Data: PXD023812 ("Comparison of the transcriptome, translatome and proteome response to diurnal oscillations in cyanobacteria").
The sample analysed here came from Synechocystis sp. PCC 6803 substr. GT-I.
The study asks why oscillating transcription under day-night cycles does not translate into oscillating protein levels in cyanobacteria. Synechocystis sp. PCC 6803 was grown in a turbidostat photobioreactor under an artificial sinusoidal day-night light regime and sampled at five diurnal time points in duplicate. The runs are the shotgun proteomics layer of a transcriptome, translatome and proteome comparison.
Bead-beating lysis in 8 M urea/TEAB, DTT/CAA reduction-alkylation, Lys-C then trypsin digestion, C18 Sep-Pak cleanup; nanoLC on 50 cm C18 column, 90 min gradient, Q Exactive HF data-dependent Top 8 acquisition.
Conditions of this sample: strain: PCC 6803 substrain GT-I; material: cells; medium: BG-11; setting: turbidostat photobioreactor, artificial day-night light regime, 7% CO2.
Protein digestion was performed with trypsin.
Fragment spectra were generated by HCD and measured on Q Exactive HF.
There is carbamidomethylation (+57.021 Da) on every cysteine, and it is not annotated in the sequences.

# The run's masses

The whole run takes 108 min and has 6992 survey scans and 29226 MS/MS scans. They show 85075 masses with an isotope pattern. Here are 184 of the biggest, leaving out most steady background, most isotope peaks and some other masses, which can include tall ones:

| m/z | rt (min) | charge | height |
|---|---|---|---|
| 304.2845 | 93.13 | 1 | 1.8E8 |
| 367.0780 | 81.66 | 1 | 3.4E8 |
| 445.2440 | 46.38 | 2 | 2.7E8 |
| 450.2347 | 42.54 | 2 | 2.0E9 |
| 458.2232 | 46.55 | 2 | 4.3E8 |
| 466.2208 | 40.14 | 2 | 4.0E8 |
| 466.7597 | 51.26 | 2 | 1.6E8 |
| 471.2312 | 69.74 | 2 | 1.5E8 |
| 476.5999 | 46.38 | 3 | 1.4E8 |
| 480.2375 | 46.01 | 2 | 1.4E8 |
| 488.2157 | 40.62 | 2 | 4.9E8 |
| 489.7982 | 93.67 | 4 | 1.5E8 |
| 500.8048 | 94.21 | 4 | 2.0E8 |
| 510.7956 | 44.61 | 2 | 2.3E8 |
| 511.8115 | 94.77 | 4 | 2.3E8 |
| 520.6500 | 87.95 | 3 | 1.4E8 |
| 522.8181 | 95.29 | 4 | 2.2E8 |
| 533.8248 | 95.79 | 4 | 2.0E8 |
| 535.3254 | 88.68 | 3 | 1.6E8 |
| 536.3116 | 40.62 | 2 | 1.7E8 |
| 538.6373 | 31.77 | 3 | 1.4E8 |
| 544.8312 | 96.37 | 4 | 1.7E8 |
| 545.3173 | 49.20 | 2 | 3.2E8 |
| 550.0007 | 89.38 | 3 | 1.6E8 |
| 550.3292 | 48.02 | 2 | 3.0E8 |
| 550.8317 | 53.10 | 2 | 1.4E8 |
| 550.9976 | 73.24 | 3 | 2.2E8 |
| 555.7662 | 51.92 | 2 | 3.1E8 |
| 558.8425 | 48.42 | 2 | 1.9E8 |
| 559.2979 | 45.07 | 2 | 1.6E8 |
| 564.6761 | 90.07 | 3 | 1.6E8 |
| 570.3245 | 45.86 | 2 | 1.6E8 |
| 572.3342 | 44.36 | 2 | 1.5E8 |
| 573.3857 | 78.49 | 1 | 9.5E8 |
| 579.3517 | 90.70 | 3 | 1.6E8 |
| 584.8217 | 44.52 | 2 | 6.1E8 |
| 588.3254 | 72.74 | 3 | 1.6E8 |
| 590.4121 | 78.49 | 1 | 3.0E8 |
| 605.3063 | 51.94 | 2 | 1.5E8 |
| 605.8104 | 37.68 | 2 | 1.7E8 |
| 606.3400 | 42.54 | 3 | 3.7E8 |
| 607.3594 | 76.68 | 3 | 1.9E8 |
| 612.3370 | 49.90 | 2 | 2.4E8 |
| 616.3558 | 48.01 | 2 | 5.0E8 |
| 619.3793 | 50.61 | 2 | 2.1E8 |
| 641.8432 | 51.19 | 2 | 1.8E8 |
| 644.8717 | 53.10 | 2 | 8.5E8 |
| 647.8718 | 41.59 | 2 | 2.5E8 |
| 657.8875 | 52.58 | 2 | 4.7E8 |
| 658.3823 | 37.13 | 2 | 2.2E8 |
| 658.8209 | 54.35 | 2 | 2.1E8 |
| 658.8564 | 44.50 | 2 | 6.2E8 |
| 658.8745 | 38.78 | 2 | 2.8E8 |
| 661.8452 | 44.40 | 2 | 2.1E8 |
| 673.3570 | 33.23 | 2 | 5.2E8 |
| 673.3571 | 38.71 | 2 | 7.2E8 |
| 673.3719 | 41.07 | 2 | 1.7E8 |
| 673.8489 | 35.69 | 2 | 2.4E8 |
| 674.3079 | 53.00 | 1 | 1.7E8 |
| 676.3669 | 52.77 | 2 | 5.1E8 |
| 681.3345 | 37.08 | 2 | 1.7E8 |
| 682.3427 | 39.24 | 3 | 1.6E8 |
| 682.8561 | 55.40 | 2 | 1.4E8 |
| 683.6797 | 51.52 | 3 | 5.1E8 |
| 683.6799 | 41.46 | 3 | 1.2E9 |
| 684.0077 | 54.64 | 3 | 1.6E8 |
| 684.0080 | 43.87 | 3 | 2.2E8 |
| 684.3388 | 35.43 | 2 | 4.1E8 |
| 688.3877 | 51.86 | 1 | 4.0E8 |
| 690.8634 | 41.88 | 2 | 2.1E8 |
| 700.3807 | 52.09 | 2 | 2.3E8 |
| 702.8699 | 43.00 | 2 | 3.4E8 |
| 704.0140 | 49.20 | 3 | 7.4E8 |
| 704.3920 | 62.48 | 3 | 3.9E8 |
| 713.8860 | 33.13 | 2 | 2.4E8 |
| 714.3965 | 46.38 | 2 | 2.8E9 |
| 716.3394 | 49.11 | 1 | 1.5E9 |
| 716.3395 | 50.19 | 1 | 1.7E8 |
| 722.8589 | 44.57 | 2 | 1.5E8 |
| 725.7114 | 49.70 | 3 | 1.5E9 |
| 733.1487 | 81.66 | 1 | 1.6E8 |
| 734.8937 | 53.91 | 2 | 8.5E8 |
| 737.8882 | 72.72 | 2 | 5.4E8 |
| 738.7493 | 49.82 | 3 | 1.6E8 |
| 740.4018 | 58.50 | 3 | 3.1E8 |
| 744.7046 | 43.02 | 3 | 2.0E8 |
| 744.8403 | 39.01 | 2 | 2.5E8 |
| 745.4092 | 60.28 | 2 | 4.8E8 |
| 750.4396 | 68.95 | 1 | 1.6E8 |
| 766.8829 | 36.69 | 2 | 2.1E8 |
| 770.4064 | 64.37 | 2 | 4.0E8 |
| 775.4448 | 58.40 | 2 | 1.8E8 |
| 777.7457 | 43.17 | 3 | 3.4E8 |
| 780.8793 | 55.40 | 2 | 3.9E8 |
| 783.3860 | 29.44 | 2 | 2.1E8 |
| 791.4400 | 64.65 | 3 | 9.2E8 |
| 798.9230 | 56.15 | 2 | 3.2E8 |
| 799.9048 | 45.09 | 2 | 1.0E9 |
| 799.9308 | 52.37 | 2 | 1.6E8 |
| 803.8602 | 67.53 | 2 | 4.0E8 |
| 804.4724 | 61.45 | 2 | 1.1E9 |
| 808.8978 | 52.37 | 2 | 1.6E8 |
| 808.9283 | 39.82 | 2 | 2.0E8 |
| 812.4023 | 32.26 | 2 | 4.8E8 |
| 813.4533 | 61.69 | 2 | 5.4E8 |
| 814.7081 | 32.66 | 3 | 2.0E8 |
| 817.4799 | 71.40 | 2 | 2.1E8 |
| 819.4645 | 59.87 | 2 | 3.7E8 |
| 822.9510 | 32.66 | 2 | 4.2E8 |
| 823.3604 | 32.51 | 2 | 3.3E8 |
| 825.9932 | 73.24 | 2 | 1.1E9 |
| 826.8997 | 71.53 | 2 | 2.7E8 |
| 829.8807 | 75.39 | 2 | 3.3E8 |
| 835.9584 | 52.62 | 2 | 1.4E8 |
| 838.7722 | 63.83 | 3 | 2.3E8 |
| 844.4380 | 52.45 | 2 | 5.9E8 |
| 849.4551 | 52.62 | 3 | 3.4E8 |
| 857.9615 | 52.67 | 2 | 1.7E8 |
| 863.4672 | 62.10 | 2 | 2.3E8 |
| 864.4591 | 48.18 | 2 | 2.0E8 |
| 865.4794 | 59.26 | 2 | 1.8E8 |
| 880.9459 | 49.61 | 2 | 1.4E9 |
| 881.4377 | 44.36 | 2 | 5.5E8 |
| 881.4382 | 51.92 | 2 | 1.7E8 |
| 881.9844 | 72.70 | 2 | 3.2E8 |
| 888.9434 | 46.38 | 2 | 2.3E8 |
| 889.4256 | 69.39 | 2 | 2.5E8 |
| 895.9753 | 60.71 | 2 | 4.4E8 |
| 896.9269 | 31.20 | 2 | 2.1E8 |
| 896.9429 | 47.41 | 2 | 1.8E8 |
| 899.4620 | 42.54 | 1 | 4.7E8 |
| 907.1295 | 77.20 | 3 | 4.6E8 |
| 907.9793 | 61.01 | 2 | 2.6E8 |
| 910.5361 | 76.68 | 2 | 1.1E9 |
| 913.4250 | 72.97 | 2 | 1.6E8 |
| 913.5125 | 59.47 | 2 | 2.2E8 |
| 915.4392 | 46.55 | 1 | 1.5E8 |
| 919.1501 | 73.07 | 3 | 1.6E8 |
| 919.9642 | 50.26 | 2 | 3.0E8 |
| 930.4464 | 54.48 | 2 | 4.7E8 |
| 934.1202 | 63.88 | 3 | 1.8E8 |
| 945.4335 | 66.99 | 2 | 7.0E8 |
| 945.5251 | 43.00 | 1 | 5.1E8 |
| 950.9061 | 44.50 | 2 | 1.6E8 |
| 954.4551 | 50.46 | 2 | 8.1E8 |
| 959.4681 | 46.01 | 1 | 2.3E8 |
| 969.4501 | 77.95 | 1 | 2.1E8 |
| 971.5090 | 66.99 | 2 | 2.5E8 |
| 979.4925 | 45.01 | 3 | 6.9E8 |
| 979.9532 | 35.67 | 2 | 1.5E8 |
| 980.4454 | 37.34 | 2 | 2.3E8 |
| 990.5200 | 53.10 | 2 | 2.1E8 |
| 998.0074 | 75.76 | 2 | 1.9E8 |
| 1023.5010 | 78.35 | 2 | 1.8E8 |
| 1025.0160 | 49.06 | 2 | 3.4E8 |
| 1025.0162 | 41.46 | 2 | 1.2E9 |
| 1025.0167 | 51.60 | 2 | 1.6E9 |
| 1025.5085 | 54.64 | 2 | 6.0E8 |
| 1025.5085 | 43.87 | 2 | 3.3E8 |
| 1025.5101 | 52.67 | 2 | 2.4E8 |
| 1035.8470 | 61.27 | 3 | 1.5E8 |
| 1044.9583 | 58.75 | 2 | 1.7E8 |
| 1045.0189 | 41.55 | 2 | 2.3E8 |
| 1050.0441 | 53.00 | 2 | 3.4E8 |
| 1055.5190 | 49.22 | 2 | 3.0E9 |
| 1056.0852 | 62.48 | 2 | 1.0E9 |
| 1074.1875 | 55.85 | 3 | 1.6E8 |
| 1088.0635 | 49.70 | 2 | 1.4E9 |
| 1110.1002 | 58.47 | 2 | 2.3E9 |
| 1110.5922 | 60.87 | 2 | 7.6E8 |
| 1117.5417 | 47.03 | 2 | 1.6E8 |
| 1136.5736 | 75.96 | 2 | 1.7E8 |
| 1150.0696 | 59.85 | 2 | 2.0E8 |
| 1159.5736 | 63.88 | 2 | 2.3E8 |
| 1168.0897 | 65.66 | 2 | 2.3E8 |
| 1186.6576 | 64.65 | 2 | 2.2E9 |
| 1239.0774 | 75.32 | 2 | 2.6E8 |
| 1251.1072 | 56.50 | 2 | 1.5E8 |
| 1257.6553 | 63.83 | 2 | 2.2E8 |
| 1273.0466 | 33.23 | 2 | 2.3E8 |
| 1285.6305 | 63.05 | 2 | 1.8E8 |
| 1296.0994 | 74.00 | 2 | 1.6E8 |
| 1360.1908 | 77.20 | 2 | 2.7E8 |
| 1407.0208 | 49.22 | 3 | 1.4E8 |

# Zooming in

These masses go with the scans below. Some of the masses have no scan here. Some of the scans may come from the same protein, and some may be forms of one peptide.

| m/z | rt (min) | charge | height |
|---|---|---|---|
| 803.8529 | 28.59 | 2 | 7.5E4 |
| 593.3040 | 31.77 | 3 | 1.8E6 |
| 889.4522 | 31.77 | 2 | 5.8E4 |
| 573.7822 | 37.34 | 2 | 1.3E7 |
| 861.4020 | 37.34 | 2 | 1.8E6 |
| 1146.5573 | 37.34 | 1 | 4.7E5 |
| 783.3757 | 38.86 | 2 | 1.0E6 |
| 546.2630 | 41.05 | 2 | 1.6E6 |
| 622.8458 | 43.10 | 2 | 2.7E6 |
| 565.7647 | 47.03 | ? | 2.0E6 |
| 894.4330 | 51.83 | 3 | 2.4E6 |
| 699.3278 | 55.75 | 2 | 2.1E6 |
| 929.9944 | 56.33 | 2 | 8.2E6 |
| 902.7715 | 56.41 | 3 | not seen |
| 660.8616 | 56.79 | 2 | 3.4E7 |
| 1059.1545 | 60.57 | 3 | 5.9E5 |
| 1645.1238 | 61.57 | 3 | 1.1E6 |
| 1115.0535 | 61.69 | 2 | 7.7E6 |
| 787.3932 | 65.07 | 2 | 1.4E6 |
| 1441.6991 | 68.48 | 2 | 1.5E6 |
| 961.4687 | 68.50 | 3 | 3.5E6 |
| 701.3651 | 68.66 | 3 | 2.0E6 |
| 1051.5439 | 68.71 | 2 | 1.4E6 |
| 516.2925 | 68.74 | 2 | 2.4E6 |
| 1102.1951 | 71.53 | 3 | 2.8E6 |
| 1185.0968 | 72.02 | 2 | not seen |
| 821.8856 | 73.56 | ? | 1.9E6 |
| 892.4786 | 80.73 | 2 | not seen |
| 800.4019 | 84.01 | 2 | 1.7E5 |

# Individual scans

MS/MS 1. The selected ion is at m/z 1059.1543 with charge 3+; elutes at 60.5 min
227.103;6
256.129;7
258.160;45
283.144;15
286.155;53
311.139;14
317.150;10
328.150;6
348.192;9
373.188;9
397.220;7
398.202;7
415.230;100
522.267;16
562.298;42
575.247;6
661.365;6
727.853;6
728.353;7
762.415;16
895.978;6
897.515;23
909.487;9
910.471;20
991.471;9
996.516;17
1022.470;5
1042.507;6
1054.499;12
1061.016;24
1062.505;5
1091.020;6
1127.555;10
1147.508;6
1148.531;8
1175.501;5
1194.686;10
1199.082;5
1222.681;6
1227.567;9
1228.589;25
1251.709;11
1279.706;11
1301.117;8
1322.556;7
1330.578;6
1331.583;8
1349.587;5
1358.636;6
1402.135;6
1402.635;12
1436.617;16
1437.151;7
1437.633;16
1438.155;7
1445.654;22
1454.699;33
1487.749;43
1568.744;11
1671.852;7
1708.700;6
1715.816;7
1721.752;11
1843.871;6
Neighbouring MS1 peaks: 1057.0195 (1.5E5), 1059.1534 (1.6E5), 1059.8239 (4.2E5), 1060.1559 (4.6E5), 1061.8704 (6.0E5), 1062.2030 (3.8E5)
Best match: VWSSDFGTN[Deamidated]SIHQFNPETMSFTVFPGNK
P(correct): 90%
From: Virginiamycin B lyase (sll0173, Q55557)
Marked peaks: 227.103 PE internal, 258.160 a2, 286.155 b2, 328.150 PET internal, 348.192 FTV internal, 373.188 b3, 397.220 y4-H2O, 398.202 y4-NH3, 415.230 y4, 562.298 y5, 575.247 b5, 661.365 y6, 727.853 y13^2, 728.353 y13^2 M+1, 762.415 y7, 909.487 y8, 996.516 y9, 1091.020 y19^2, 1127.555 y10, 1148.531 y20^2, 1227.567 y22^2, 1228.589 y11, 1301.117 y23^2, 1358.636 y24^2, 1402.135 y25^2, 1402.635 y25^2 M+1, 1437.151 y26-NH3^2, 1445.654 y26^2, 1454.699 y13, 1568.744 y14, 1715.816 y15, 1721.752 b15, 1843.871 y16

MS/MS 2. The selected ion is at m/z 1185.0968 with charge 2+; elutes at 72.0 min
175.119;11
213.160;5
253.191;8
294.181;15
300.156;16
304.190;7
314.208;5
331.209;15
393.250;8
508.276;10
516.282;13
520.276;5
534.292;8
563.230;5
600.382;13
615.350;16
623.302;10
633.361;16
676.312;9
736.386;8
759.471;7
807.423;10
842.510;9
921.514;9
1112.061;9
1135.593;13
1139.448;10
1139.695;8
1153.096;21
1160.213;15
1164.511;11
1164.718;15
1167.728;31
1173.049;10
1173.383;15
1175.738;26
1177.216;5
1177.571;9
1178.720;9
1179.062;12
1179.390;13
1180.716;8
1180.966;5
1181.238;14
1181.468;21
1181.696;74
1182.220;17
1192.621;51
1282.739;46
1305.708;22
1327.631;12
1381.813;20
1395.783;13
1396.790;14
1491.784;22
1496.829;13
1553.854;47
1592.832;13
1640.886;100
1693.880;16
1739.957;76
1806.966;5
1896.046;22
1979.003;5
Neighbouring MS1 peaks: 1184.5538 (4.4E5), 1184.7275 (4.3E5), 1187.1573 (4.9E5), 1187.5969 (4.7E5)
Best match: FPM[Oxidation]GNLTTWIGGTGLALDDVFK
P(correct): 99%
From: Slr1908 protein (slr1908, P73103)
Marked peaks: 294.181 y2, 300.156 ALD internal, 393.250 y3, 508.276 y4, 563.230 b5, 623.302 y5, 676.312 b6, 736.386 y6, 807.423 y7, 1135.593 y11, 1153.096 p-CH4SO^2, 1177.571 b10, 1192.621 y12, 1305.708 y13, 1491.784 y14, 1592.832 y15, 1693.880 y16, 1806.966 y17

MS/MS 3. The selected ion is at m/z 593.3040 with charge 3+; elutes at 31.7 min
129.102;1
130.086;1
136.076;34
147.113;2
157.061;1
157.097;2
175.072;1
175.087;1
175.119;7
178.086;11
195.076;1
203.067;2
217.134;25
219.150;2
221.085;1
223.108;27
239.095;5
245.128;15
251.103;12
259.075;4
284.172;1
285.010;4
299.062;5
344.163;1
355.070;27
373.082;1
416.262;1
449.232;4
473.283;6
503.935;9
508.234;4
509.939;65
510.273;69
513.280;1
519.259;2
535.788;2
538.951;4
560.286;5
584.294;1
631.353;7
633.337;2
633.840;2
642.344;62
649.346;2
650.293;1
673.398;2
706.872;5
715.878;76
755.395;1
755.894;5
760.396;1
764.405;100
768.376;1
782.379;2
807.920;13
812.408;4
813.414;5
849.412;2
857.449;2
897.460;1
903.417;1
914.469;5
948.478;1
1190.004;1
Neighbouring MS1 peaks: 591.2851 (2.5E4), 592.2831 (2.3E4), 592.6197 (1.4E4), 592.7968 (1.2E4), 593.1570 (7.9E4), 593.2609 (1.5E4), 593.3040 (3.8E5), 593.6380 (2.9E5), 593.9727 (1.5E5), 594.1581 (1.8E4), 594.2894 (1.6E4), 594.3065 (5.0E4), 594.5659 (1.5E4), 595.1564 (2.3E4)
Best match: YSPFVNRGPEGTGGALR
P(correct): 99%
From: Slr1908 protein (slr1908, P73103)
Marked peaks: 136.076 immonium Y, 175.119 y1, 217.134 PF-CO internal, 223.108 a2, 245.128 PF internal, 251.103 b2, 416.262 y4, 473.283 y5, 509.939 y15^3, 510.273 y15^3 M+1, 535.788 y11^2, 538.951 y16^3, 584.294 y12-NH3^2, 631.353 y7, 633.337 y13-H2O^2, 633.840 y13-H2O^2 M+1, 642.344 y13^2, 706.872 y14-H2O^2, 715.878 y14^2, 755.395 y15-H2O^2, 755.894 y15-NH3^2, 760.396 y8, 764.405 y15^2, 807.920 y16^2, 857.449 y9, 914.469 y10

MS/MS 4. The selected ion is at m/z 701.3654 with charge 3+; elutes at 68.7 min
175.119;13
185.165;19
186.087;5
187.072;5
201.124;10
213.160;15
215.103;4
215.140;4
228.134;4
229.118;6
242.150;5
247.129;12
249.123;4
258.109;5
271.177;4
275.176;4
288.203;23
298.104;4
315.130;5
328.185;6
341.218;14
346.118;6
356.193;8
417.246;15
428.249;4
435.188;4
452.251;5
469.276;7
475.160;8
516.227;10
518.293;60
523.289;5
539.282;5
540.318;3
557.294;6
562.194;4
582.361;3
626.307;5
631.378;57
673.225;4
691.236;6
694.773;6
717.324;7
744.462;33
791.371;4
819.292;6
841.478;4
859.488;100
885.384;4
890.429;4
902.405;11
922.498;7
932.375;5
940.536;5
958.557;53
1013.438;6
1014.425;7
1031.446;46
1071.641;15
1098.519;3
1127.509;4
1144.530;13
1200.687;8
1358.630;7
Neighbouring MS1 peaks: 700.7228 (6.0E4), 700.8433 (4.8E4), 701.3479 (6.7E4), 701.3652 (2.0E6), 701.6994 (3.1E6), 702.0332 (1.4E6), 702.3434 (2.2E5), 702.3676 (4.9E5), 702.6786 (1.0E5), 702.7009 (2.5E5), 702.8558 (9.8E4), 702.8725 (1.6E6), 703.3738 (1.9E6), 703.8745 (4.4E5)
Best match: VLQSECGQELVDLLTELR
P(correct): 99%
From: Phosphoenolpyruvate carboxylase (ppc, P74299)
Marked peaks: 175.119 y1, 185.165 a2, 186.087 GQ internal, 201.124 DL-CO internal, 213.160 b2, 215.103 VD internal, 215.140 LT internal, 229.118 DL internal, 242.150 LQ internal, 258.109 QE internal, 271.177 y2-NH3, 288.203 y2, 315.130 GQE internal, 328.185 LVD internal, 341.218 b3, 346.118 CGQ internal, 417.246 y3, 428.249 b4, 475.160 ECGQ internal, 518.293 y4, 539.282 b5-H2O, 557.294 b5, 631.378 y5, 717.324 b6, 744.462 y6, 841.478 y7-H2O, 859.488 y7, 885.384 b8-NH3, 902.405 b8, 958.557 y8, 1013.438 b9-H2O, 1014.425 b9-NH3, 1031.446 b9, 1071.641 y9, 1127.509 b10-NH3, 1144.530 b10, 1200.687 y10, 1358.630 b12

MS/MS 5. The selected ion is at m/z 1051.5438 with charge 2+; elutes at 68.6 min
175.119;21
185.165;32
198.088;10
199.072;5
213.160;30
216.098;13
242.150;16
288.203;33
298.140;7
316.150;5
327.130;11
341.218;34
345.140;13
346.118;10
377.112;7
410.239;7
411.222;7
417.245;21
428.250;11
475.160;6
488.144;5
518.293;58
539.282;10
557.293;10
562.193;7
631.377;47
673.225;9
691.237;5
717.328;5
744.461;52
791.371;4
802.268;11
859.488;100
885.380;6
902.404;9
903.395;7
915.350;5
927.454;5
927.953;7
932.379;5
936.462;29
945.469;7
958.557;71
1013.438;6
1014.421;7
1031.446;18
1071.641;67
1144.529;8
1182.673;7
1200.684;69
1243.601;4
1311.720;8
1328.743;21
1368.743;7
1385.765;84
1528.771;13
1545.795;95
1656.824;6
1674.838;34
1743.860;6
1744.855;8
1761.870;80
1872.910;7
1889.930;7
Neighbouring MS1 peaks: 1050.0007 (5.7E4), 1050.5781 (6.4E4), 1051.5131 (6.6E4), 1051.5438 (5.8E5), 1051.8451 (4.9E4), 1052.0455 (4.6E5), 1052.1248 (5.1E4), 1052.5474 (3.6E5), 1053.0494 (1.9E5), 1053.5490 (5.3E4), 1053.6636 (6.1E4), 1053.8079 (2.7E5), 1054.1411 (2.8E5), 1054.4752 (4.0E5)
The same neutral mass as scan 4, at another charge and at about the same time. The peaks in common include that scan's y3, y4, y5, y6, y7, y8, y9 and y10.
Best match: VLQSECGQELVDLLTELR
P(correct): 99%
From: Phosphoenolpyruvate carboxylase (ppc, P74299)
Marked peaks: 175.119 y1, 185.165 a2, 198.088 QS-H2O internal, 213.160 b2, 216.098 QS internal, 242.150 LQ internal, 288.203 y2, 327.130 QSE-H2O internal, 341.218 b3, 345.140 QSE internal, 346.118 CGQ internal, 377.112 SEC internal, 410.239 b4-H2O, 411.222 b4-NH3, 417.245 y3, 428.250 b4, 475.160 ECGQ internal, 518.293 y4, 539.282 b5-H2O, 557.293 b5, 631.377 y5, 717.328 b6, 744.461 y6, 859.488 y7, 885.380 b8-NH3, 902.404 b8, 936.462 y16-H2O^2, 945.469 y16^2, 958.557 y8, 1013.438 b9-H2O, 1014.421 b9-NH3, 1031.446 b9, 1071.641 y9, 1144.529 b10, 1182.673 y10-H2O, 1200.684 y10, 1243.601 b11, 1311.720 y11-NH3, 1328.743 y11, 1368.743 y12-NH3, 1385.765 y12, 1528.771 y13-NH3, 1545.795 y13, 1656.824 y14-H2O, 1674.838 y14, 1743.860 y15-H2O, 1744.855 y15-NH3, 1761.870 y15, 1872.910 y16-NH3, 1889.930 y16

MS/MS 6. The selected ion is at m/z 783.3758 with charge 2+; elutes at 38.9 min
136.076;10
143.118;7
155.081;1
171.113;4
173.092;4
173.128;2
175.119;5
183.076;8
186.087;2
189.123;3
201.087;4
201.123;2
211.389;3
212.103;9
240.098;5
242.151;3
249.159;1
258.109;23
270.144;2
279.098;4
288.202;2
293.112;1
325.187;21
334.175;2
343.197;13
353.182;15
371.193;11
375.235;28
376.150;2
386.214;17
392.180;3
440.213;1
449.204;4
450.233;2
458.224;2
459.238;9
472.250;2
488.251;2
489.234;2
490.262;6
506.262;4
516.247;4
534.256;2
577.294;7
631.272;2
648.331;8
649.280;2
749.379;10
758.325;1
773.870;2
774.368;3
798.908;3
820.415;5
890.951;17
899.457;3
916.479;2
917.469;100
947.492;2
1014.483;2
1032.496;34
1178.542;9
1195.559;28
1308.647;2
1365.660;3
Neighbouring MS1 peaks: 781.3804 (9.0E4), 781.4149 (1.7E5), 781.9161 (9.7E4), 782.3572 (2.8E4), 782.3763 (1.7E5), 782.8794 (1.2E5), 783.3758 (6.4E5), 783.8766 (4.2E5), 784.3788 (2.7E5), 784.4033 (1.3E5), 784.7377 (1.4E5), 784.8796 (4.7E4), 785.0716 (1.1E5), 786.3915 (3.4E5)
Best match: EAGLYDPATASN[Deamidated]SLR
P(correct): 99%
From: Phosphoenolpyruvate carboxylase (ppc, P74299)
Marked peaks: 136.076 immonium Y, 143.118 GL-CO internal, 171.113 GL internal, 173.092 a2, 173.128 SL-CO internal, 175.119 y1, 183.076 b2-H2O, 201.087 b2, 201.123 SL internal, 240.098 b3-H2O, 242.151 AGL internal, 258.109 b3, 270.144 PAT internal, 279.098 YD internal, 288.202 y2, 334.175 GLY internal, 343.197 a4, 353.182 b4-H2O, 371.193 b4, 375.235 y3, 376.150 YDP internal, 392.180 LYD internal, 449.204 GLYD internal, 450.233 y9-H2O^2, 459.238 y9^2, 472.250 y4-H2O, 489.234 LYDP internal, 490.262 y4, 506.262 a5, 516.247 b5-H2O, 534.256 b5, 577.294 y5, 631.272 b6-H2O, 648.331 y6, 649.280 b6, 749.379 y7, 774.368 p-H2O^2, 820.415 y8, 899.457 y9-H2O, 917.469 y9, 1014.483 y10-H2O, 1032.496 y10, 1178.542 y11-NH3, 1195.559 y11, 1308.647 y12, 1365.660 y13

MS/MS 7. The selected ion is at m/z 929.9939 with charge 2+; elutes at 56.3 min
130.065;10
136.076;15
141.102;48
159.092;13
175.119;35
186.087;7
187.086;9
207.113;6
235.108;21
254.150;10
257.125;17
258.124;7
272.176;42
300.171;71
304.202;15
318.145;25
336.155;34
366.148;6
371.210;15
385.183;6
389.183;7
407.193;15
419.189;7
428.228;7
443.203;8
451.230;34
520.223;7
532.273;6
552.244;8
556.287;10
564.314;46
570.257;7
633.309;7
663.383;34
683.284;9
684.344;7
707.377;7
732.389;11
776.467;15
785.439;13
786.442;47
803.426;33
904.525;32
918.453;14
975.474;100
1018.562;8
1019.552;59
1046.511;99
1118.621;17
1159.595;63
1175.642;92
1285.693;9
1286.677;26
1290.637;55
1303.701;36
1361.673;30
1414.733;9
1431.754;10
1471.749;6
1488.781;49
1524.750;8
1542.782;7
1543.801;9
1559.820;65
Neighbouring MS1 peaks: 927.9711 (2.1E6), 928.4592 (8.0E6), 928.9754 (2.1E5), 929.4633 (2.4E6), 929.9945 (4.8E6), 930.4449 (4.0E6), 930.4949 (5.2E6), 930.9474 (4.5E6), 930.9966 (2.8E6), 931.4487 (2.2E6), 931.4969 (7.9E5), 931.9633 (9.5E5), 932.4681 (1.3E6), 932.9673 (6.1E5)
Best match: IWAGQQGVDQIVLFER
P(correct): 99%
From: Virginiamycin B lyase (sll0173, Q55557)
Marked peaks: 159.092 immonium W, 175.119 y1, 186.087 GQ internal, 257.125 QQ internal, 258.124 WA internal, 272.176 a2, 300.171 b2, 371.210 b3, 385.183 AGQQ internal, 428.228 b4, 443.203 WAGQ internal, 451.230 y3, 556.287 b5, 564.314 y4, 663.383 y5, 684.344 b6, 707.377 y12-H2O^2, 776.467 y6, 904.525 y7, 1019.552 y8, 1118.621 y9, 1175.642 y10, 1285.693 y11-H2O, 1286.677 y11-NH3, 1303.701 y11, 1414.733 y12-NH3, 1431.754 y12, 1471.749 y13-NH3, 1488.781 y13, 1542.782 y14-NH3, 1559.820 y14
Likely interfering peptide: YATYAMLAGDASILDER/2 at m/z 930.44, with 235.108 b2, 336.155 b3, 419.189 y3, 532.273 y4, 570.257 b5, 732.389 y6, 803.426 y7, 918.453 y8, 975.474 y9, 1046.511 y10, 1159.595 y11, 1290.637 y12, 1361.673 y13

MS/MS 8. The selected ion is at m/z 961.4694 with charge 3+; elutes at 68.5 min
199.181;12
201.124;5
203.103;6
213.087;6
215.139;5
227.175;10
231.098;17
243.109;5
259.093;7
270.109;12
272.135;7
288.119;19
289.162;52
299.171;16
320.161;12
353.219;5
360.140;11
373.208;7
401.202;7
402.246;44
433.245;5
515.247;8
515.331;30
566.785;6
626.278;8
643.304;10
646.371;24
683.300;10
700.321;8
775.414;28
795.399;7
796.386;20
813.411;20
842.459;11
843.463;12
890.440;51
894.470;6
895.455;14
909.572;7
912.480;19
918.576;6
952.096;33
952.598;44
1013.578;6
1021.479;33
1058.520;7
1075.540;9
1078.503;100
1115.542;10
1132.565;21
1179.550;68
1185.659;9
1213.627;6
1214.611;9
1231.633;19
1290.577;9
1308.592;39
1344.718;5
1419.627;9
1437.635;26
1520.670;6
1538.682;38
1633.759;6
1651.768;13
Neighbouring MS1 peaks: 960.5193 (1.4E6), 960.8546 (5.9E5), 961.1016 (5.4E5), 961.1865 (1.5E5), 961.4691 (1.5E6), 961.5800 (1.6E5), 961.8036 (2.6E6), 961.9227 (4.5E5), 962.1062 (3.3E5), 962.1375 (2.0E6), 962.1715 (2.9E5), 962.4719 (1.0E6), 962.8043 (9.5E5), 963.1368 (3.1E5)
Best match: ATDLNQGIVYGVLTEETGMDEMLINR
P(correct): 99%
From: Sulfolipid biosynthesis protein SqdB (sqdB, P73128)
Marked peaks: 199.181 LI-CO internal, 203.103 TE-CO internal, 213.087 TE-H2O internal, 215.139 LT internal, 227.175 LI internal, 231.098 TE internal, 243.109 NQ internal, 259.093 EE internal, 270.109 b3-H2O, 272.135 y2-NH3, 288.119 b3, 289.162 y2, 299.171 QGI internal, 320.161 VYG internal, 360.140 TEE internal, 373.208 a4, 401.202 b4, 402.246 y3, 433.245 GIVY internal, 515.247 b5, 515.331 y4, 626.278 b6-NH3, 643.304 b6, 646.371 y5, 683.300 b7-NH3, 700.321 b7, 775.414 y6, 795.399 b8-H2O, 796.386 b8-NH3, 813.411 b8, 890.440 y7, 894.470 b9-H2O, 895.455 b9-NH3, 912.480 b9, 1021.479 y8, 1058.520 b10-NH3, 1075.540 b10, 1078.503 y9, 1115.542 b11-NH3, 1132.565 b11, 1179.550 y10, 1213.627 b12-H2O, 1214.611 b12-NH3, 1231.633 b12, 1290.577 y11-H2O, 1308.592 y11, 1344.718 b13, 1419.627 y12-H2O, 1437.635 y12, 1520.670 y13-H2O, 1538.682 y13, 1633.759 y14-H2O, 1651.768 y14

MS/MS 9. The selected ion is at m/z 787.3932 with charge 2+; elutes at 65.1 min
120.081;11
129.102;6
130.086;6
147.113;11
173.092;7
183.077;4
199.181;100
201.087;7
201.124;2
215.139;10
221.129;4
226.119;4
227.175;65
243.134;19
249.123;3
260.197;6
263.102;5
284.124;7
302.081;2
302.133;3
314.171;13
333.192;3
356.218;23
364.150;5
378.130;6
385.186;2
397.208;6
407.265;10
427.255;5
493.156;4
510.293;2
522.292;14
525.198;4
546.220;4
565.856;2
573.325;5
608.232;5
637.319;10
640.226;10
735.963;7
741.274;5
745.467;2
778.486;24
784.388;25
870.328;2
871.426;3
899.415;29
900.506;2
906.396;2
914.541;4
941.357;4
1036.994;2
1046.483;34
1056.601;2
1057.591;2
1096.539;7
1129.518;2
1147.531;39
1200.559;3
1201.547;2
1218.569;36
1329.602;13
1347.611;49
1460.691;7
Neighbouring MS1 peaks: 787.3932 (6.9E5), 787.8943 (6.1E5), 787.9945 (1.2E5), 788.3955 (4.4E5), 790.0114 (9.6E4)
Best match: ILEATFDFDDFIK
P(correct): 99%
From: Signal recognition particle protein (ffh, P74214)
Marked peaks: 120.081 immonium F, 129.102 y1-H2O, 130.086 y1-NH3, 147.113 y1, 173.092 AT internal, 183.077 EA-H2O internal, 199.181 a2, 201.087 EA internal, 215.139 LE-CO internal, 221.129 TF-CO internal, 227.175 b2, 243.134 LE internal, 249.123 TF internal, 260.197 y2, 263.102 FD internal, 284.124 EAT-H2O internal, 302.133 EAT internal, 314.171 LEA internal, 356.218 b3, 364.150 TFD internal, 378.130 DFD internal, 407.265 y3, 427.255 b4, 493.156 DFDD internal, 510.293 b5-H2O, 522.292 y4, 525.198 FDFD internal, 637.319 y5, 784.388 y6, 899.415 y7, 1046.483 y8, 1129.518 y9-H2O, 1147.531 y9, 1200.559 y10-H2O, 1201.547 y10-NH3, 1218.569 y10, 1329.602 y11-H2O, 1347.611 y11, 1460.691 y12

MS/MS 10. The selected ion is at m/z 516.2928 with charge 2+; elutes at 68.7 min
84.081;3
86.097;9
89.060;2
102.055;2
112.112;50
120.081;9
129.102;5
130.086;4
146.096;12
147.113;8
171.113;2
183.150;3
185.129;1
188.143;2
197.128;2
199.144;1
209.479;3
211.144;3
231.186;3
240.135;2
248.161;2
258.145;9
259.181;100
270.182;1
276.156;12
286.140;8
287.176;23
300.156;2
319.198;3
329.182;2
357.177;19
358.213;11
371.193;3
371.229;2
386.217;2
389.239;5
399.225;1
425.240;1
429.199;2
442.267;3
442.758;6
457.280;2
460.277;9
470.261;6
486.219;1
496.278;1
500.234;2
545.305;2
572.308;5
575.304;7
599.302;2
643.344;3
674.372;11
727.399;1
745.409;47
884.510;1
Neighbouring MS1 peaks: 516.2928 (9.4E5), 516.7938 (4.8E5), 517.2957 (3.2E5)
Best match: no peptide assigned

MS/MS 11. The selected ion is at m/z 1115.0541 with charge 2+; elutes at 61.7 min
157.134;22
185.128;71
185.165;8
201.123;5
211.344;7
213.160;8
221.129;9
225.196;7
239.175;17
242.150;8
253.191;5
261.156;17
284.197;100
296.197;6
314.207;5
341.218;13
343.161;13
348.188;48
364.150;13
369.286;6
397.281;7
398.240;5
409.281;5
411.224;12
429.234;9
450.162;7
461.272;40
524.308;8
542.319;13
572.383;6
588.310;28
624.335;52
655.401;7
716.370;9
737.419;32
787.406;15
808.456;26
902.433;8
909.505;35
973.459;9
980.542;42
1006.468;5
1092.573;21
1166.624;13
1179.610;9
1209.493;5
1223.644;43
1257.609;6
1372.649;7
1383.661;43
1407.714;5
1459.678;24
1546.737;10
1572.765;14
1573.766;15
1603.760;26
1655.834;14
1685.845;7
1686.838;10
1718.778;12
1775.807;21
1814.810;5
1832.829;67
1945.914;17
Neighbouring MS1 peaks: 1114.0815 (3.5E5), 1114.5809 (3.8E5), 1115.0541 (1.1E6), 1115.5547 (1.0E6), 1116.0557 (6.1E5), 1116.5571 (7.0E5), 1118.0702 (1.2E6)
Best match: ALVIGGDGYCGWATALYLSNK
P(correct): 99%
From: Sulfolipid biosynthesis protein SqdB (sqdB, P73128)
Marked peaks: 157.134 a2, 185.128 b2, 185.165 LV-CO internal, 201.123 LS internal, 213.160 LV internal, 261.156 y2, 284.197 b3, 343.161 IGGD internal, 348.188 y3, 369.286 a4, 397.281 b4, 461.272 y4, 624.335 y5, 737.419 y6, 808.456 y7, 909.505 y8, 973.459 y18^2, 980.542 y9, 1006.468 b10, 1166.624 y10, 1223.644 y11, 1383.661 y12, 1546.737 y13, 1603.760 y14, 1718.778 y15, 1775.807 y16, 1814.810 y17-H2O, 1832.829 y17, 1945.914 y18

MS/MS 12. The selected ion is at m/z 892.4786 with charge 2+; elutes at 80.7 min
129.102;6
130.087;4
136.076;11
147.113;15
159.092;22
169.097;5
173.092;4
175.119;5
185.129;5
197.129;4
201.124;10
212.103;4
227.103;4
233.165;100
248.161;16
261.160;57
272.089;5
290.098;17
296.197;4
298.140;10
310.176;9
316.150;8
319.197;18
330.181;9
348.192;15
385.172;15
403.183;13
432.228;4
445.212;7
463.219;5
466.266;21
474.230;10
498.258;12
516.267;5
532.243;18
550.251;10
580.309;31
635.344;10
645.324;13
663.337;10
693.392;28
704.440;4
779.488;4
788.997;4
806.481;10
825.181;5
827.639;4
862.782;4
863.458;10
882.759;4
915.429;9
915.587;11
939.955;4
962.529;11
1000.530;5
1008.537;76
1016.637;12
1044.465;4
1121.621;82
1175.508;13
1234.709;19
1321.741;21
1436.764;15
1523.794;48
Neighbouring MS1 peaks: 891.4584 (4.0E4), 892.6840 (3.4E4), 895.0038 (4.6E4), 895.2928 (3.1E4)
Best match: FLSDSLLDSLLNFATK
P(correct): 99%
From: Sulfolipid biosynthesis protein SqdB (sqdB, P73128)
Marked peaks: 129.102 y1-H2O, 130.087 y1-NH3, 147.113 y1, 173.092 AT internal, 201.124 LS internal, 233.165 a2, 248.161 y2, 261.160 b2, 272.089 SDS-H2O internal, 290.098 SDS internal, 298.140 LSD-H2O internal, 316.150 LSD internal, 319.197 y3, 330.181 b3-H2O, 348.192 b3, 403.183 LSDS internal, 445.212 b4-H2O, 463.219 b4, 466.266 y4, 532.243 b5-H2O, 550.251 b5, 580.309 y5, 635.344 a6, 645.324 b6-H2O, 663.337 b6, 693.392 y6, 806.481 y7, 1008.537 y9, 1121.621 y10, 1234.709 y11, 1321.741 y12, 1436.764 y13, 1523.794 y14

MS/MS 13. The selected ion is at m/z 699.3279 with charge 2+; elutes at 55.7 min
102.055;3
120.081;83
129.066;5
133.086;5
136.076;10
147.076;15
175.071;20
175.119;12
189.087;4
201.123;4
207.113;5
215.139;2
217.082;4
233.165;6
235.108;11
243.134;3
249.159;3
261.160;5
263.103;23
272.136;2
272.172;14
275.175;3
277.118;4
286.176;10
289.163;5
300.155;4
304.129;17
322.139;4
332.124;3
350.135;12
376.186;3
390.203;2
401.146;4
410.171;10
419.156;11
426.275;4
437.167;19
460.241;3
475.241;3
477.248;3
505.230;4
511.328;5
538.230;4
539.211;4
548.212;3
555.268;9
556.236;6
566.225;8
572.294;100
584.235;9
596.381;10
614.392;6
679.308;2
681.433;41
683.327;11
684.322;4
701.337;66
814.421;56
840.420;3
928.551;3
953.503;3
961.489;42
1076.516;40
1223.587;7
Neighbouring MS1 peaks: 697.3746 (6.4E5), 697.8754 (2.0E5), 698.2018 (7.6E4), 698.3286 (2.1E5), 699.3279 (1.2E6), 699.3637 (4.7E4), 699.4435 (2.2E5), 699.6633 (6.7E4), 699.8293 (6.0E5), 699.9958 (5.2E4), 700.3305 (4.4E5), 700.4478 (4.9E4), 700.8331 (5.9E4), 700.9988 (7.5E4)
Best match: SSFDFIEPWNR
P(correct): 99%
From: Phosphoenolpyruvate carboxylase (ppc, P74299)
Marked peaks: 102.055 immonium E, 120.081 immonium F, 147.076 a2, 175.071 b2, 175.119 y1, 207.113 SF-CO internal, 215.139 IE-CO internal, 233.165 FI-CO internal, 235.108 SF internal, 243.134 IE internal, 261.160 FI internal, 263.103 FD internal, 272.136 y2-NH3, 289.163 y2, 304.129 b3-H2O, 322.139 b3, 332.124 SFD-H2O internal, 350.135 SFD internal, 376.186 DFI internal, 390.203 FIE internal, 410.171 FDF internal, 419.156 b4-H2O, 437.167 b4, 475.241 y3, 505.230 DFIE internal, 555.268 y4-NH3, 556.236 a5, 566.225 b5-H2O, 572.294 y4, 584.235 b5, 679.308 b6-H2O, 683.327 y5-H2O, 701.337 y5, 814.421 y6, 961.489 y7, 1076.516 y8, 1223.587 y9

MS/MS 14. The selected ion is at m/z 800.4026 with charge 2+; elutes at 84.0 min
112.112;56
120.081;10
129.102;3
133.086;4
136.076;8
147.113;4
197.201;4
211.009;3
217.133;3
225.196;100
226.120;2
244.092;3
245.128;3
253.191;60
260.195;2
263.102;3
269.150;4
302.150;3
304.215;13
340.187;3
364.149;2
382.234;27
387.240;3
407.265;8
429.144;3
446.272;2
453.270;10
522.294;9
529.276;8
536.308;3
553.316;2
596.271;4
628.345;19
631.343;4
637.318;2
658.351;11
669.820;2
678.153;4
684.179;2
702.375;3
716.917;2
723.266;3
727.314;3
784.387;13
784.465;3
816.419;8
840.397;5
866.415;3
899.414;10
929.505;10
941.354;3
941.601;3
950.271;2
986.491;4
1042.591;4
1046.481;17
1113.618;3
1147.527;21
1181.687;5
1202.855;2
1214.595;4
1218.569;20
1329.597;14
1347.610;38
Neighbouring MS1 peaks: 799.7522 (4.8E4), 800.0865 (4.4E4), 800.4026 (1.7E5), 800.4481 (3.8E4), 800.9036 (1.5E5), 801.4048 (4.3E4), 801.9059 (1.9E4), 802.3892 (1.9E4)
Against scan 9, the neutral mass is about 26.02 Da heavier. The peaks in common include that scan's y4, y5, y6, y7, y8, y9, y10 and y11. Moved by the same mass: that scan's b2 to 253.191, b3 to 382.234, b4 to 453.270.
Best match: [Delta:H(2)C(2)]-ILEATFDFDDFIK
P(correct): 70%
Could also be: other, probability 30%
From: Signal recognition particle protein (ffh, P74214), if the peptide is right
Marked peaks: 112.112 a1, 120.081 immonium F, 129.102 y1-H2O, 147.113 y1, 225.196 a2, 253.191 b2, 260.195 y2, 263.102 FD internal, 364.149 TFD internal, 382.234 b3, 407.265 y3, 453.270 b4, 522.294 y4, 536.308 b5-H2O, 637.318 y5, 784.387 y6, 816.419 b7, 899.414 y7, 1046.481 y8, 1147.527 y9, 1218.569 y10, 1329.597 y11-H2O, 1347.610 y11

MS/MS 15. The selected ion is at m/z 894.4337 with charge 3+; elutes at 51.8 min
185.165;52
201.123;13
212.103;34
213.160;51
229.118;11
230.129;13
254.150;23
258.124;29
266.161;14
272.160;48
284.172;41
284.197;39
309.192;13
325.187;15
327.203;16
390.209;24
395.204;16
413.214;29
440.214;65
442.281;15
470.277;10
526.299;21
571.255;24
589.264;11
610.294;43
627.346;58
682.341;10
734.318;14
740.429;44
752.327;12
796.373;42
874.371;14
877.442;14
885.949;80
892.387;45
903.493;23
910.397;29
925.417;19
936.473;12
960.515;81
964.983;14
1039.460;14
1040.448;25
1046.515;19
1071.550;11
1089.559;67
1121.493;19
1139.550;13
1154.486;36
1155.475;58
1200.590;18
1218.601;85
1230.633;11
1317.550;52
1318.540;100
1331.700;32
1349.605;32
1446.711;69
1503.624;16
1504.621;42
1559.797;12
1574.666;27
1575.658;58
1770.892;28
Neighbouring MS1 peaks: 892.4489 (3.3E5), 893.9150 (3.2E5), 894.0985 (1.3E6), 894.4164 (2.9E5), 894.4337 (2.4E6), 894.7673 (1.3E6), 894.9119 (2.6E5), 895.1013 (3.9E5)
Best match: LGTMGEYGTPNIDIEEGYITIEHK selected as M+1
P(correct): 99%
From: Sulfolipid biosynthesis protein SqdB (sqdB, P73128)
Marked peaks: 201.123 ID-CO internal, 212.103 PN internal, 229.118 ID internal, 254.150 b3-H2O, 266.161 y2-H2O, 272.160 b3, 284.172 y2, 325.187 PNI internal, 395.204 y3-H2O, 413.214 y3, 440.214 PNID internal, 526.299 y4, 571.255 b6-H2O, 589.264 b6, 627.346 y5, 682.341 PNIDIE internal, 734.318 b7-H2O, 740.429 y6, 752.327 b7, 877.442 y15-NH3^2, 885.949 y15^2, 892.387 b9-H2O, 903.493 y7, 910.397 b9, 936.473 y16^2, 960.515 y8, 964.983 y17^2, 1046.515 y18^2, 1071.550 y9-H2O, 1089.559 y9, 1121.493 b11, 1139.550 y20^2, 1200.590 y10-H2O, 1218.601 y10, 1349.605 b13, 1446.711 y12, 1559.797 y13, 1770.892 y15

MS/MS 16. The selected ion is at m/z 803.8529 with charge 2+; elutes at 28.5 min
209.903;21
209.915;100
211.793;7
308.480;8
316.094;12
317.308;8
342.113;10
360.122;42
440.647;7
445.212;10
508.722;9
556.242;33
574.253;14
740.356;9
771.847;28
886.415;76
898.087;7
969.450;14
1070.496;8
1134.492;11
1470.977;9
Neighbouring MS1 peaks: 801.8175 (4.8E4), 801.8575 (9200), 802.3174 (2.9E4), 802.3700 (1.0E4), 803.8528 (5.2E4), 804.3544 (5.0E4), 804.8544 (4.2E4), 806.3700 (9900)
Best match: [Gln->pyro-Glu]-QTM[Oxidation]ITM[Oxidation]PAENHYR
P(correct): 90%
From: Phosphoenolpyruvate carboxylase (ppc, P74299)
Marked peaks: 342.113 b3-H2O, 360.122 b3, 508.722 y8-NH3^2, 556.242 b5-H2O, 574.253 b5, 886.415 y7, 969.450 y8-CH4SO, 1070.496 y9-CH4SO, 1134.492 y9

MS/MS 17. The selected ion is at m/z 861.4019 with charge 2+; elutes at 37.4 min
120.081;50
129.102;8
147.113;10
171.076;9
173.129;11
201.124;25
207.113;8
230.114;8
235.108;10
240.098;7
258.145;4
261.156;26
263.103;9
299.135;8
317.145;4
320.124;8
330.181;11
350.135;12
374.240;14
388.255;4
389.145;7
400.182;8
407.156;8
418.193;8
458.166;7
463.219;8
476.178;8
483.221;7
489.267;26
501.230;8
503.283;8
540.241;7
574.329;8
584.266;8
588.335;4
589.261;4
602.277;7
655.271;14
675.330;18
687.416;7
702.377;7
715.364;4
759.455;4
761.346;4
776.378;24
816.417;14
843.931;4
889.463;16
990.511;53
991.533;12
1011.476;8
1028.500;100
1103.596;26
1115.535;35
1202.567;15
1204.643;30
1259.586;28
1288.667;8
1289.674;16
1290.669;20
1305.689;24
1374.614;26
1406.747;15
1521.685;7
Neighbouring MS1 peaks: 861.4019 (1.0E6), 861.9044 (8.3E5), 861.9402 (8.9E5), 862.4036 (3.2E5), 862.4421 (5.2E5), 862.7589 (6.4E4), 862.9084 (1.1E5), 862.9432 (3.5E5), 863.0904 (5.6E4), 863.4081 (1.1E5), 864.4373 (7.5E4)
Best match: LSFDGSSPDNNVDINK
P(correct): 99%
From: Slr1908 protein (slr1908, P73103)
Marked peaks: 120.081 immonium F, 129.102 y1-H2O, 147.113 y1, 173.129 a2, 201.124 b2, 207.113 SF-CO internal, 235.108 SF internal, 261.156 y2, 263.103 FD internal, 320.124 FDG internal, 330.181 b3-H2O, 350.135 SFD internal, 374.240 y3, 407.156 SFDG internal, 463.219 b4, 489.267 y4, 540.241 PDNNV internal, 588.335 y5, 589.261 b6-H2O, 655.271 PDNNVD internal, 702.377 y6, 761.346 y14^2, 816.417 y7, 1011.476 y9-NH3, 1028.500 y9, 1115.535 y10, 1202.567 y11, 1259.586 y12, 1374.614 y13, 1521.685 y14
Likely interfering peptide: STQTTTITLTGDDLQK/2 at m/z 861.94, with 317.145 b3, 388.255 y3, 418.193 b4, 503.283 y4, 675.330 y6, 776.378 y7, 889.463 y8, 990.511 y9, 1103.596 y10, 1204.643 y11, 1305.689 y12

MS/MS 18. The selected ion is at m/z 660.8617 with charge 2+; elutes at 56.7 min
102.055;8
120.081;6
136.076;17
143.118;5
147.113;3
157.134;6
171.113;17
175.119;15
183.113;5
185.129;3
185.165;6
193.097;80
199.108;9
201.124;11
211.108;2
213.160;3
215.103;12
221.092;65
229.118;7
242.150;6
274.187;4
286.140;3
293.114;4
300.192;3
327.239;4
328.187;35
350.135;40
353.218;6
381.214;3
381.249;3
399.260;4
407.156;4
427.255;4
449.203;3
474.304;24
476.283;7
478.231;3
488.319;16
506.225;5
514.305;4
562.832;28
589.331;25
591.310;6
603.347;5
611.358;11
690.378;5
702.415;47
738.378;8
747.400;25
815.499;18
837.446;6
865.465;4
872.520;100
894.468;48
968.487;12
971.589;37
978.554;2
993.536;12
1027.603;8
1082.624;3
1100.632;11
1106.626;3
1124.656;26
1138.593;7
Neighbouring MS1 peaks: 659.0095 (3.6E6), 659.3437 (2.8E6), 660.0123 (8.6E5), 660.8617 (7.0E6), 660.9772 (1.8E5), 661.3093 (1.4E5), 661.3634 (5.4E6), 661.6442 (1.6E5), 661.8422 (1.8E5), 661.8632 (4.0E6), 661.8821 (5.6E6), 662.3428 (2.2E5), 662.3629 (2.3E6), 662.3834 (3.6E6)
Best match: GYEVGILDSLVR
P(correct): 99%
From: Sulfolipid biosynthesis protein SqdB (sqdB, P73128)
Marked peaks: 102.055 immonium E, 136.076 immonium Y, 143.118 GI-CO internal, 171.113 GI internal, 175.119 y1, 183.113 SL-H2O internal, 185.165 LV-CO internal, 193.097 a2, 201.124 SL internal, 211.108 EV-H2O internal, 213.160 LV internal, 221.092 b2, 229.118 EV internal, 274.187 y2, 286.140 EVG internal, 293.114 YE internal, 300.192 SLV internal, 350.135 b3, 449.203 b4, 474.304 y4, 478.231 a5, 506.225 b5, 589.331 y5, 702.415 y6, 815.499 y7, 872.520 y8, 971.589 y9, 1082.624 y10-H2O, 1100.632 y10

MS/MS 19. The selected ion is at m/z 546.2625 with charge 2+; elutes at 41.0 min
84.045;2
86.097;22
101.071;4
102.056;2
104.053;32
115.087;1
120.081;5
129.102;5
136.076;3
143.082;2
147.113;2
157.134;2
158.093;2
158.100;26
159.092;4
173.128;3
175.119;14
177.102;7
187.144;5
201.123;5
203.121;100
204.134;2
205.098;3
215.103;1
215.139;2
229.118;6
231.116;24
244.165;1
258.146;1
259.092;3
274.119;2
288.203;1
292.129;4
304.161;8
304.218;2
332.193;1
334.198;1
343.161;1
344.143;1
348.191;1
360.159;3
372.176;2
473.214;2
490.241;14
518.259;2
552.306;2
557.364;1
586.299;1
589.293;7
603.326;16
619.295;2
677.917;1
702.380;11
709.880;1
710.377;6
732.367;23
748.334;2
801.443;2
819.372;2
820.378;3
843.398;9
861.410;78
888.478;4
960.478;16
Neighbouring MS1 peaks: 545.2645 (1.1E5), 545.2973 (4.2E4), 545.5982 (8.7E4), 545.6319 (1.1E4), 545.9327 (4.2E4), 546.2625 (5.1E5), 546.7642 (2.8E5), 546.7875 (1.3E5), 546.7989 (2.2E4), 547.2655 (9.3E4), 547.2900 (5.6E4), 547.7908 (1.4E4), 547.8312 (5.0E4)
Best match: MVEELWER
P(correct): 99%
From: Phosphoenolpyruvate carboxylase (ppc, P74299)
Marked peaks: 84.045 immonium E-H2O, 86.097 immonium L/I, 102.056 immonium E, 104.053 immonium M, 158.093 y1-NH3, 159.092 immonium W, 175.119 y1, 201.123 VE-CO internal, 203.121 a2, 229.118 VE internal, 231.116 b2, 259.092 EE internal, 304.161 y2, 360.159 b3, 372.176 EEL internal, 473.214 y3-NH3, 490.241 y3, 586.299 y4-NH3, 603.326 y4, 732.367 y5, 843.398 y6-H2O, 861.410 y6, 960.478 y7
Likely interfering peptide: GFSVIADEVR/2 at m/z 546.79, with 205.098 b2, 292.129 b3, 518.259 y4, 589.293 y5, 702.380 y6, 801.443 y7, 888.478 y8

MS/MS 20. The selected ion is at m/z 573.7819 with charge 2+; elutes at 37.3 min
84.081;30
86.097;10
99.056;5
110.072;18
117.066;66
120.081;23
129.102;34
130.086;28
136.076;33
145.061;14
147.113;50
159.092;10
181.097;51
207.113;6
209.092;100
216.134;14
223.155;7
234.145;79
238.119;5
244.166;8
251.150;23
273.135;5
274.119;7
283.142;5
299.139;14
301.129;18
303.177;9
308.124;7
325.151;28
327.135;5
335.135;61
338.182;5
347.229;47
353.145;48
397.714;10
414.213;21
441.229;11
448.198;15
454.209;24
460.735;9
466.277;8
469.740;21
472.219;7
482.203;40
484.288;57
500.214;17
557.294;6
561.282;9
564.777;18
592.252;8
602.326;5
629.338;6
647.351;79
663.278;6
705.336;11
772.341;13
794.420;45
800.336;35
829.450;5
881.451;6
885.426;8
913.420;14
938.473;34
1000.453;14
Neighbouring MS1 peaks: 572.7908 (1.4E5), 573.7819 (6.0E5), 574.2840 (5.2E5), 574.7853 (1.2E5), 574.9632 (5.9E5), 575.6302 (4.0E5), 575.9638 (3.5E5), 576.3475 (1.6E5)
Best match: [Gln->pyro-Glu]-QPGSFYHLSK
P(correct): 99%
From: Sulfolipid biosynthesis protein SqdB (sqdB, P73128)
Marked peaks: 84.081 immonium K-NH3, 86.097 immonium L/I, 110.072 immonium H, 117.066 GS-CO internal, 120.081 immonium F, 129.102 y1-H2O, 130.086 y1-NH3, 136.076 immonium Y, 145.061 GS internal, 147.113 y1, 181.097 a2, 209.092 b2, 216.134 y2-H2O, 223.155 HL-CO internal, 234.145 y2, 238.119 a3, 251.150 HL internal, 273.135 YH-CO internal, 301.129 YH internal, 325.151 a4, 335.135 b4-H2O, 338.182 HLS internal, 347.229 y3, 353.145 b4, 397.714 y6^2, 414.213 YHL internal, 441.229 y7^2, 448.198 FYH internal, 460.735 y8-H2O^2, 466.277 y4-H2O, 469.740 y8^2, 472.219 a5, 482.203 b5-H2O, 484.288 y4, 500.214 b5, 561.282 FYHL internal, 564.777 p-H2O^2, 629.338 y5-H2O, 647.351 y5, 663.278 b6, 772.341 a7, 794.420 y6, 800.336 b7, 881.451 y7, 885.426 a8, 913.420 b8, 938.473 y8, 1000.453 b9

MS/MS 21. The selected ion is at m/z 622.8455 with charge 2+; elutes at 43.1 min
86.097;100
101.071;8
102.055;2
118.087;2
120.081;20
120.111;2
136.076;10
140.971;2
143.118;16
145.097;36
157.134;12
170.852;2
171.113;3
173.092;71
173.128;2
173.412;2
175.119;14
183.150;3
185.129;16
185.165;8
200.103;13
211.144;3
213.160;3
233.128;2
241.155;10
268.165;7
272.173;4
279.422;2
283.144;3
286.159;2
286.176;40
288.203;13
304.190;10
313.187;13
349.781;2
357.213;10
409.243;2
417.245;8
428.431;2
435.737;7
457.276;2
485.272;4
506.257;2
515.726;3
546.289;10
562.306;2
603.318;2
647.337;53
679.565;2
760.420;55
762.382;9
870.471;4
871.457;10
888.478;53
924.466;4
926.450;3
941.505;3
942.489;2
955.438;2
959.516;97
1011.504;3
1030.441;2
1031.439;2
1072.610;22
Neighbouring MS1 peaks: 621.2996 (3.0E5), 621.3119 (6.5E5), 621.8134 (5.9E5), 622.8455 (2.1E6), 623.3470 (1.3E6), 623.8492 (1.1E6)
Best match: TAIAQLTEEIR
P(correct): 99%
From: Phosphoenolpyruvate carboxylase (ppc, P74299)
Marked peaks: 86.097 immonium L/I, 101.071 immonium Q, 102.055 immonium E, 145.097 a2, 157.134 AI-CO internal, 173.092 b2, 175.119 y1, 185.129 AI internal, 200.103 AQ internal, 268.165 b3-H2O, 286.176 b3, 288.203 y2, 313.187 IAQ internal, 357.213 b4, 417.245 y3, 435.737 y7-H2O^2, 457.276 a5, 485.272 b5, 546.289 y4, 647.337 y5, 760.420 y6, 870.471 y7-H2O, 871.457 y7-NH3, 888.478 y7, 941.505 y8-H2O, 942.489 y8-NH3, 959.516 y8

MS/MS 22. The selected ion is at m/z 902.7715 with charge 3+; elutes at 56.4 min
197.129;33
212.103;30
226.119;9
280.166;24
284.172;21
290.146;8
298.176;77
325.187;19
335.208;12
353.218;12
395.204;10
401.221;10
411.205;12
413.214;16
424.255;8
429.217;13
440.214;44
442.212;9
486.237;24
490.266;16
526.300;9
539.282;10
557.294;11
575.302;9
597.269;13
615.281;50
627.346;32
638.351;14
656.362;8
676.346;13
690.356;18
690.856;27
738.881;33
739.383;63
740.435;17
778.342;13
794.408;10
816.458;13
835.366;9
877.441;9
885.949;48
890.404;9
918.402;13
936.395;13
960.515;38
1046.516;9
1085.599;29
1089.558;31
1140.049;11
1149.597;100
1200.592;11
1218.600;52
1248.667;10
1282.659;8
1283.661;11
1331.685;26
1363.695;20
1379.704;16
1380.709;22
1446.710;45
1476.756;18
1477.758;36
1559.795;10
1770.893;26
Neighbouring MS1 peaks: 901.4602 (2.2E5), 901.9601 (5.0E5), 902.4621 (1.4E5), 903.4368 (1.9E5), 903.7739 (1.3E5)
Best match: [Delta:H(2)C(2)]-LGTMGEYGTPNIDIEEGYITIEHK
P(correct): 90%
From: Sulfolipid biosynthesis protein SqdB (sqdB, P73128)
Marked peaks: 197.129 b2, 212.103 PN internal, 280.166 b3-H2O, 284.172 y2, 298.176 b3, 325.187 PNI internal, 395.204 y3-H2O, 401.221 a4, 411.205 b4-H2O, 413.214 y3, 429.217 b4, 440.214 PNID internal, 486.237 b5, 526.300 y4, 597.269 b6-H2O, 615.281 b6, 627.346 y5, 740.435 y6, 778.342 b7, 835.366 b8, 877.441 y15-NH3^2, 885.949 y15^2, 918.402 b9-H2O, 960.515 y8, 1046.516 y18^2, 1089.558 y9, 1200.592 y10-H2O, 1218.600 y10, 1331.685 y11, 1446.710 y12, 1559.795 y13, 1770.893 y15

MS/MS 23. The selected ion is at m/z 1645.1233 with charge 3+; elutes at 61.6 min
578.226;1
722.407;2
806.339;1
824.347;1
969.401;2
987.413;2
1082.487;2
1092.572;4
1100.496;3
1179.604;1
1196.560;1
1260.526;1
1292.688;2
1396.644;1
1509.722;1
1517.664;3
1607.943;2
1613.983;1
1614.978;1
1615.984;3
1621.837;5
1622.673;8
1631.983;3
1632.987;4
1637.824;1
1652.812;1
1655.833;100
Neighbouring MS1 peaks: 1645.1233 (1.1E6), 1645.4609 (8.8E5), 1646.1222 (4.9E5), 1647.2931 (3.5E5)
Best match: no confident match

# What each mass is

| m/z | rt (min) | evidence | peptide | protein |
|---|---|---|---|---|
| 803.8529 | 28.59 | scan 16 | [Gln->pyro-Glu]-QTM[Oxidation]ITM[Oxidation]PAENHYR | ppc |
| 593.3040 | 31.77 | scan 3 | YSPFVNRGPEGTGGALR | Slr1908 protein (P73103) |
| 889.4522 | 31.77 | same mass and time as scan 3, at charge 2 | YSPFVNRGPEGTGGALR | Slr1908 protein (P73103) |
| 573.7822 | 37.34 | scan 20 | [Gln->pyro-Glu]-QPGSFYHLSK | sqdB |
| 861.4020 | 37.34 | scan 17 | LSFDGSSPDNNVDINK | Slr1908 protein (P73103) |
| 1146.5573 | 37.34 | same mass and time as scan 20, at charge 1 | [Gln->pyro-Glu]-QPGSFYHLSK | sqdB |
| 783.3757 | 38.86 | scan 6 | EAGLYDPATASN[Deamidated]SLR | ppc |
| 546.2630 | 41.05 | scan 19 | MVEELWER | ppc |
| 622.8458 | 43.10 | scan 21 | TAIAQLTEEIR | ppc |
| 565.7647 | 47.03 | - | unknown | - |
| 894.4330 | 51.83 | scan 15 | LGTMGEYGTPNIDIEEGYITIEHK selected as M+1 | sqdB |
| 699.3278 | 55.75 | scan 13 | SSFDFIEPWNR | ppc |
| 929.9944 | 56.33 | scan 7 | IWAGQQGVDQIVLFER | Virginiamycin B lyase (Q55557) |
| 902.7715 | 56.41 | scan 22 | [Delta:H(2)C(2)]-LGTMGEYGTPNIDIEEGYITIEHK | sqdB |
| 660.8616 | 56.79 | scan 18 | GYEVGILDSLVR | sqdB |
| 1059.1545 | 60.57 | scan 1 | VWSSDFGTN[Deamidated]SIHQFNPETMSFTVFPGNK | Virginiamycin B lyase (Q55557) |
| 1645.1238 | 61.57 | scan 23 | unknown | - |
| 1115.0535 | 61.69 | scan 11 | ALVIGGDGYCGWATALYLSNK | sqdB |
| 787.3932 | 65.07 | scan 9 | ILEATFDFDDFIK | ffh |
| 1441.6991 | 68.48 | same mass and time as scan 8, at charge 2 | ATDLNQGIVYGVLTEETGMDEMLINR | sqdB |
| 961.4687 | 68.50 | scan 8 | ATDLNQGIVYGVLTEETGMDEMLINR | sqdB |
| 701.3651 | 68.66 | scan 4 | VLQSECGQELVDLLTELR | ppc |
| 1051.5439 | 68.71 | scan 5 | VLQSECGQELVDLLTELR | ppc |
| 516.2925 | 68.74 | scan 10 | unknown | - |
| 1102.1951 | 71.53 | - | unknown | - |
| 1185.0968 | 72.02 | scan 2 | FPM[Oxidation]GNLTTWIGGTGLALDDVFK | Slr1908 protein (P73103) |
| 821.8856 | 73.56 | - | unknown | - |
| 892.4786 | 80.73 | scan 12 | FLSDSLLDSLLNFATK | sqdB |
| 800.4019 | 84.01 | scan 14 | [Delta:H(2)C(2)]-ILEATFDFDDFIK (uncertain) | ffh, if the peptide is right |

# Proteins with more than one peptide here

- Scans 1 and 7: 2 peptides of Virginiamycin B lyase (sll0173, Q55557). These scans cover residues 293-320 and 335-350 of its 352 residues.
- Scans 2, 3 and 17: 3 peptides of Slr1908 protein (slr1908, P73103). These scans cover residues 275-290, 295-316 and 336-352 of its 591 residues.
- Scans 4, 5, 6, 13, 16, 19 and 21: 6 peptides of Phosphoenolpyruvate carboxylase (ppc, P74299). These scans cover residues 35-60, 246-256, 431-443, 591-605 and 780-790 of its 1034 residues.
- Scans 8, 11, 12, 15, 18, 20 and 22: 6 peptides of Sulfolipid biosynthesis protein SqdB (sqdB, P73128). These scans cover residues 3-35, 142-165, 176-185, 203-228 and 350-365 of its 383 residues.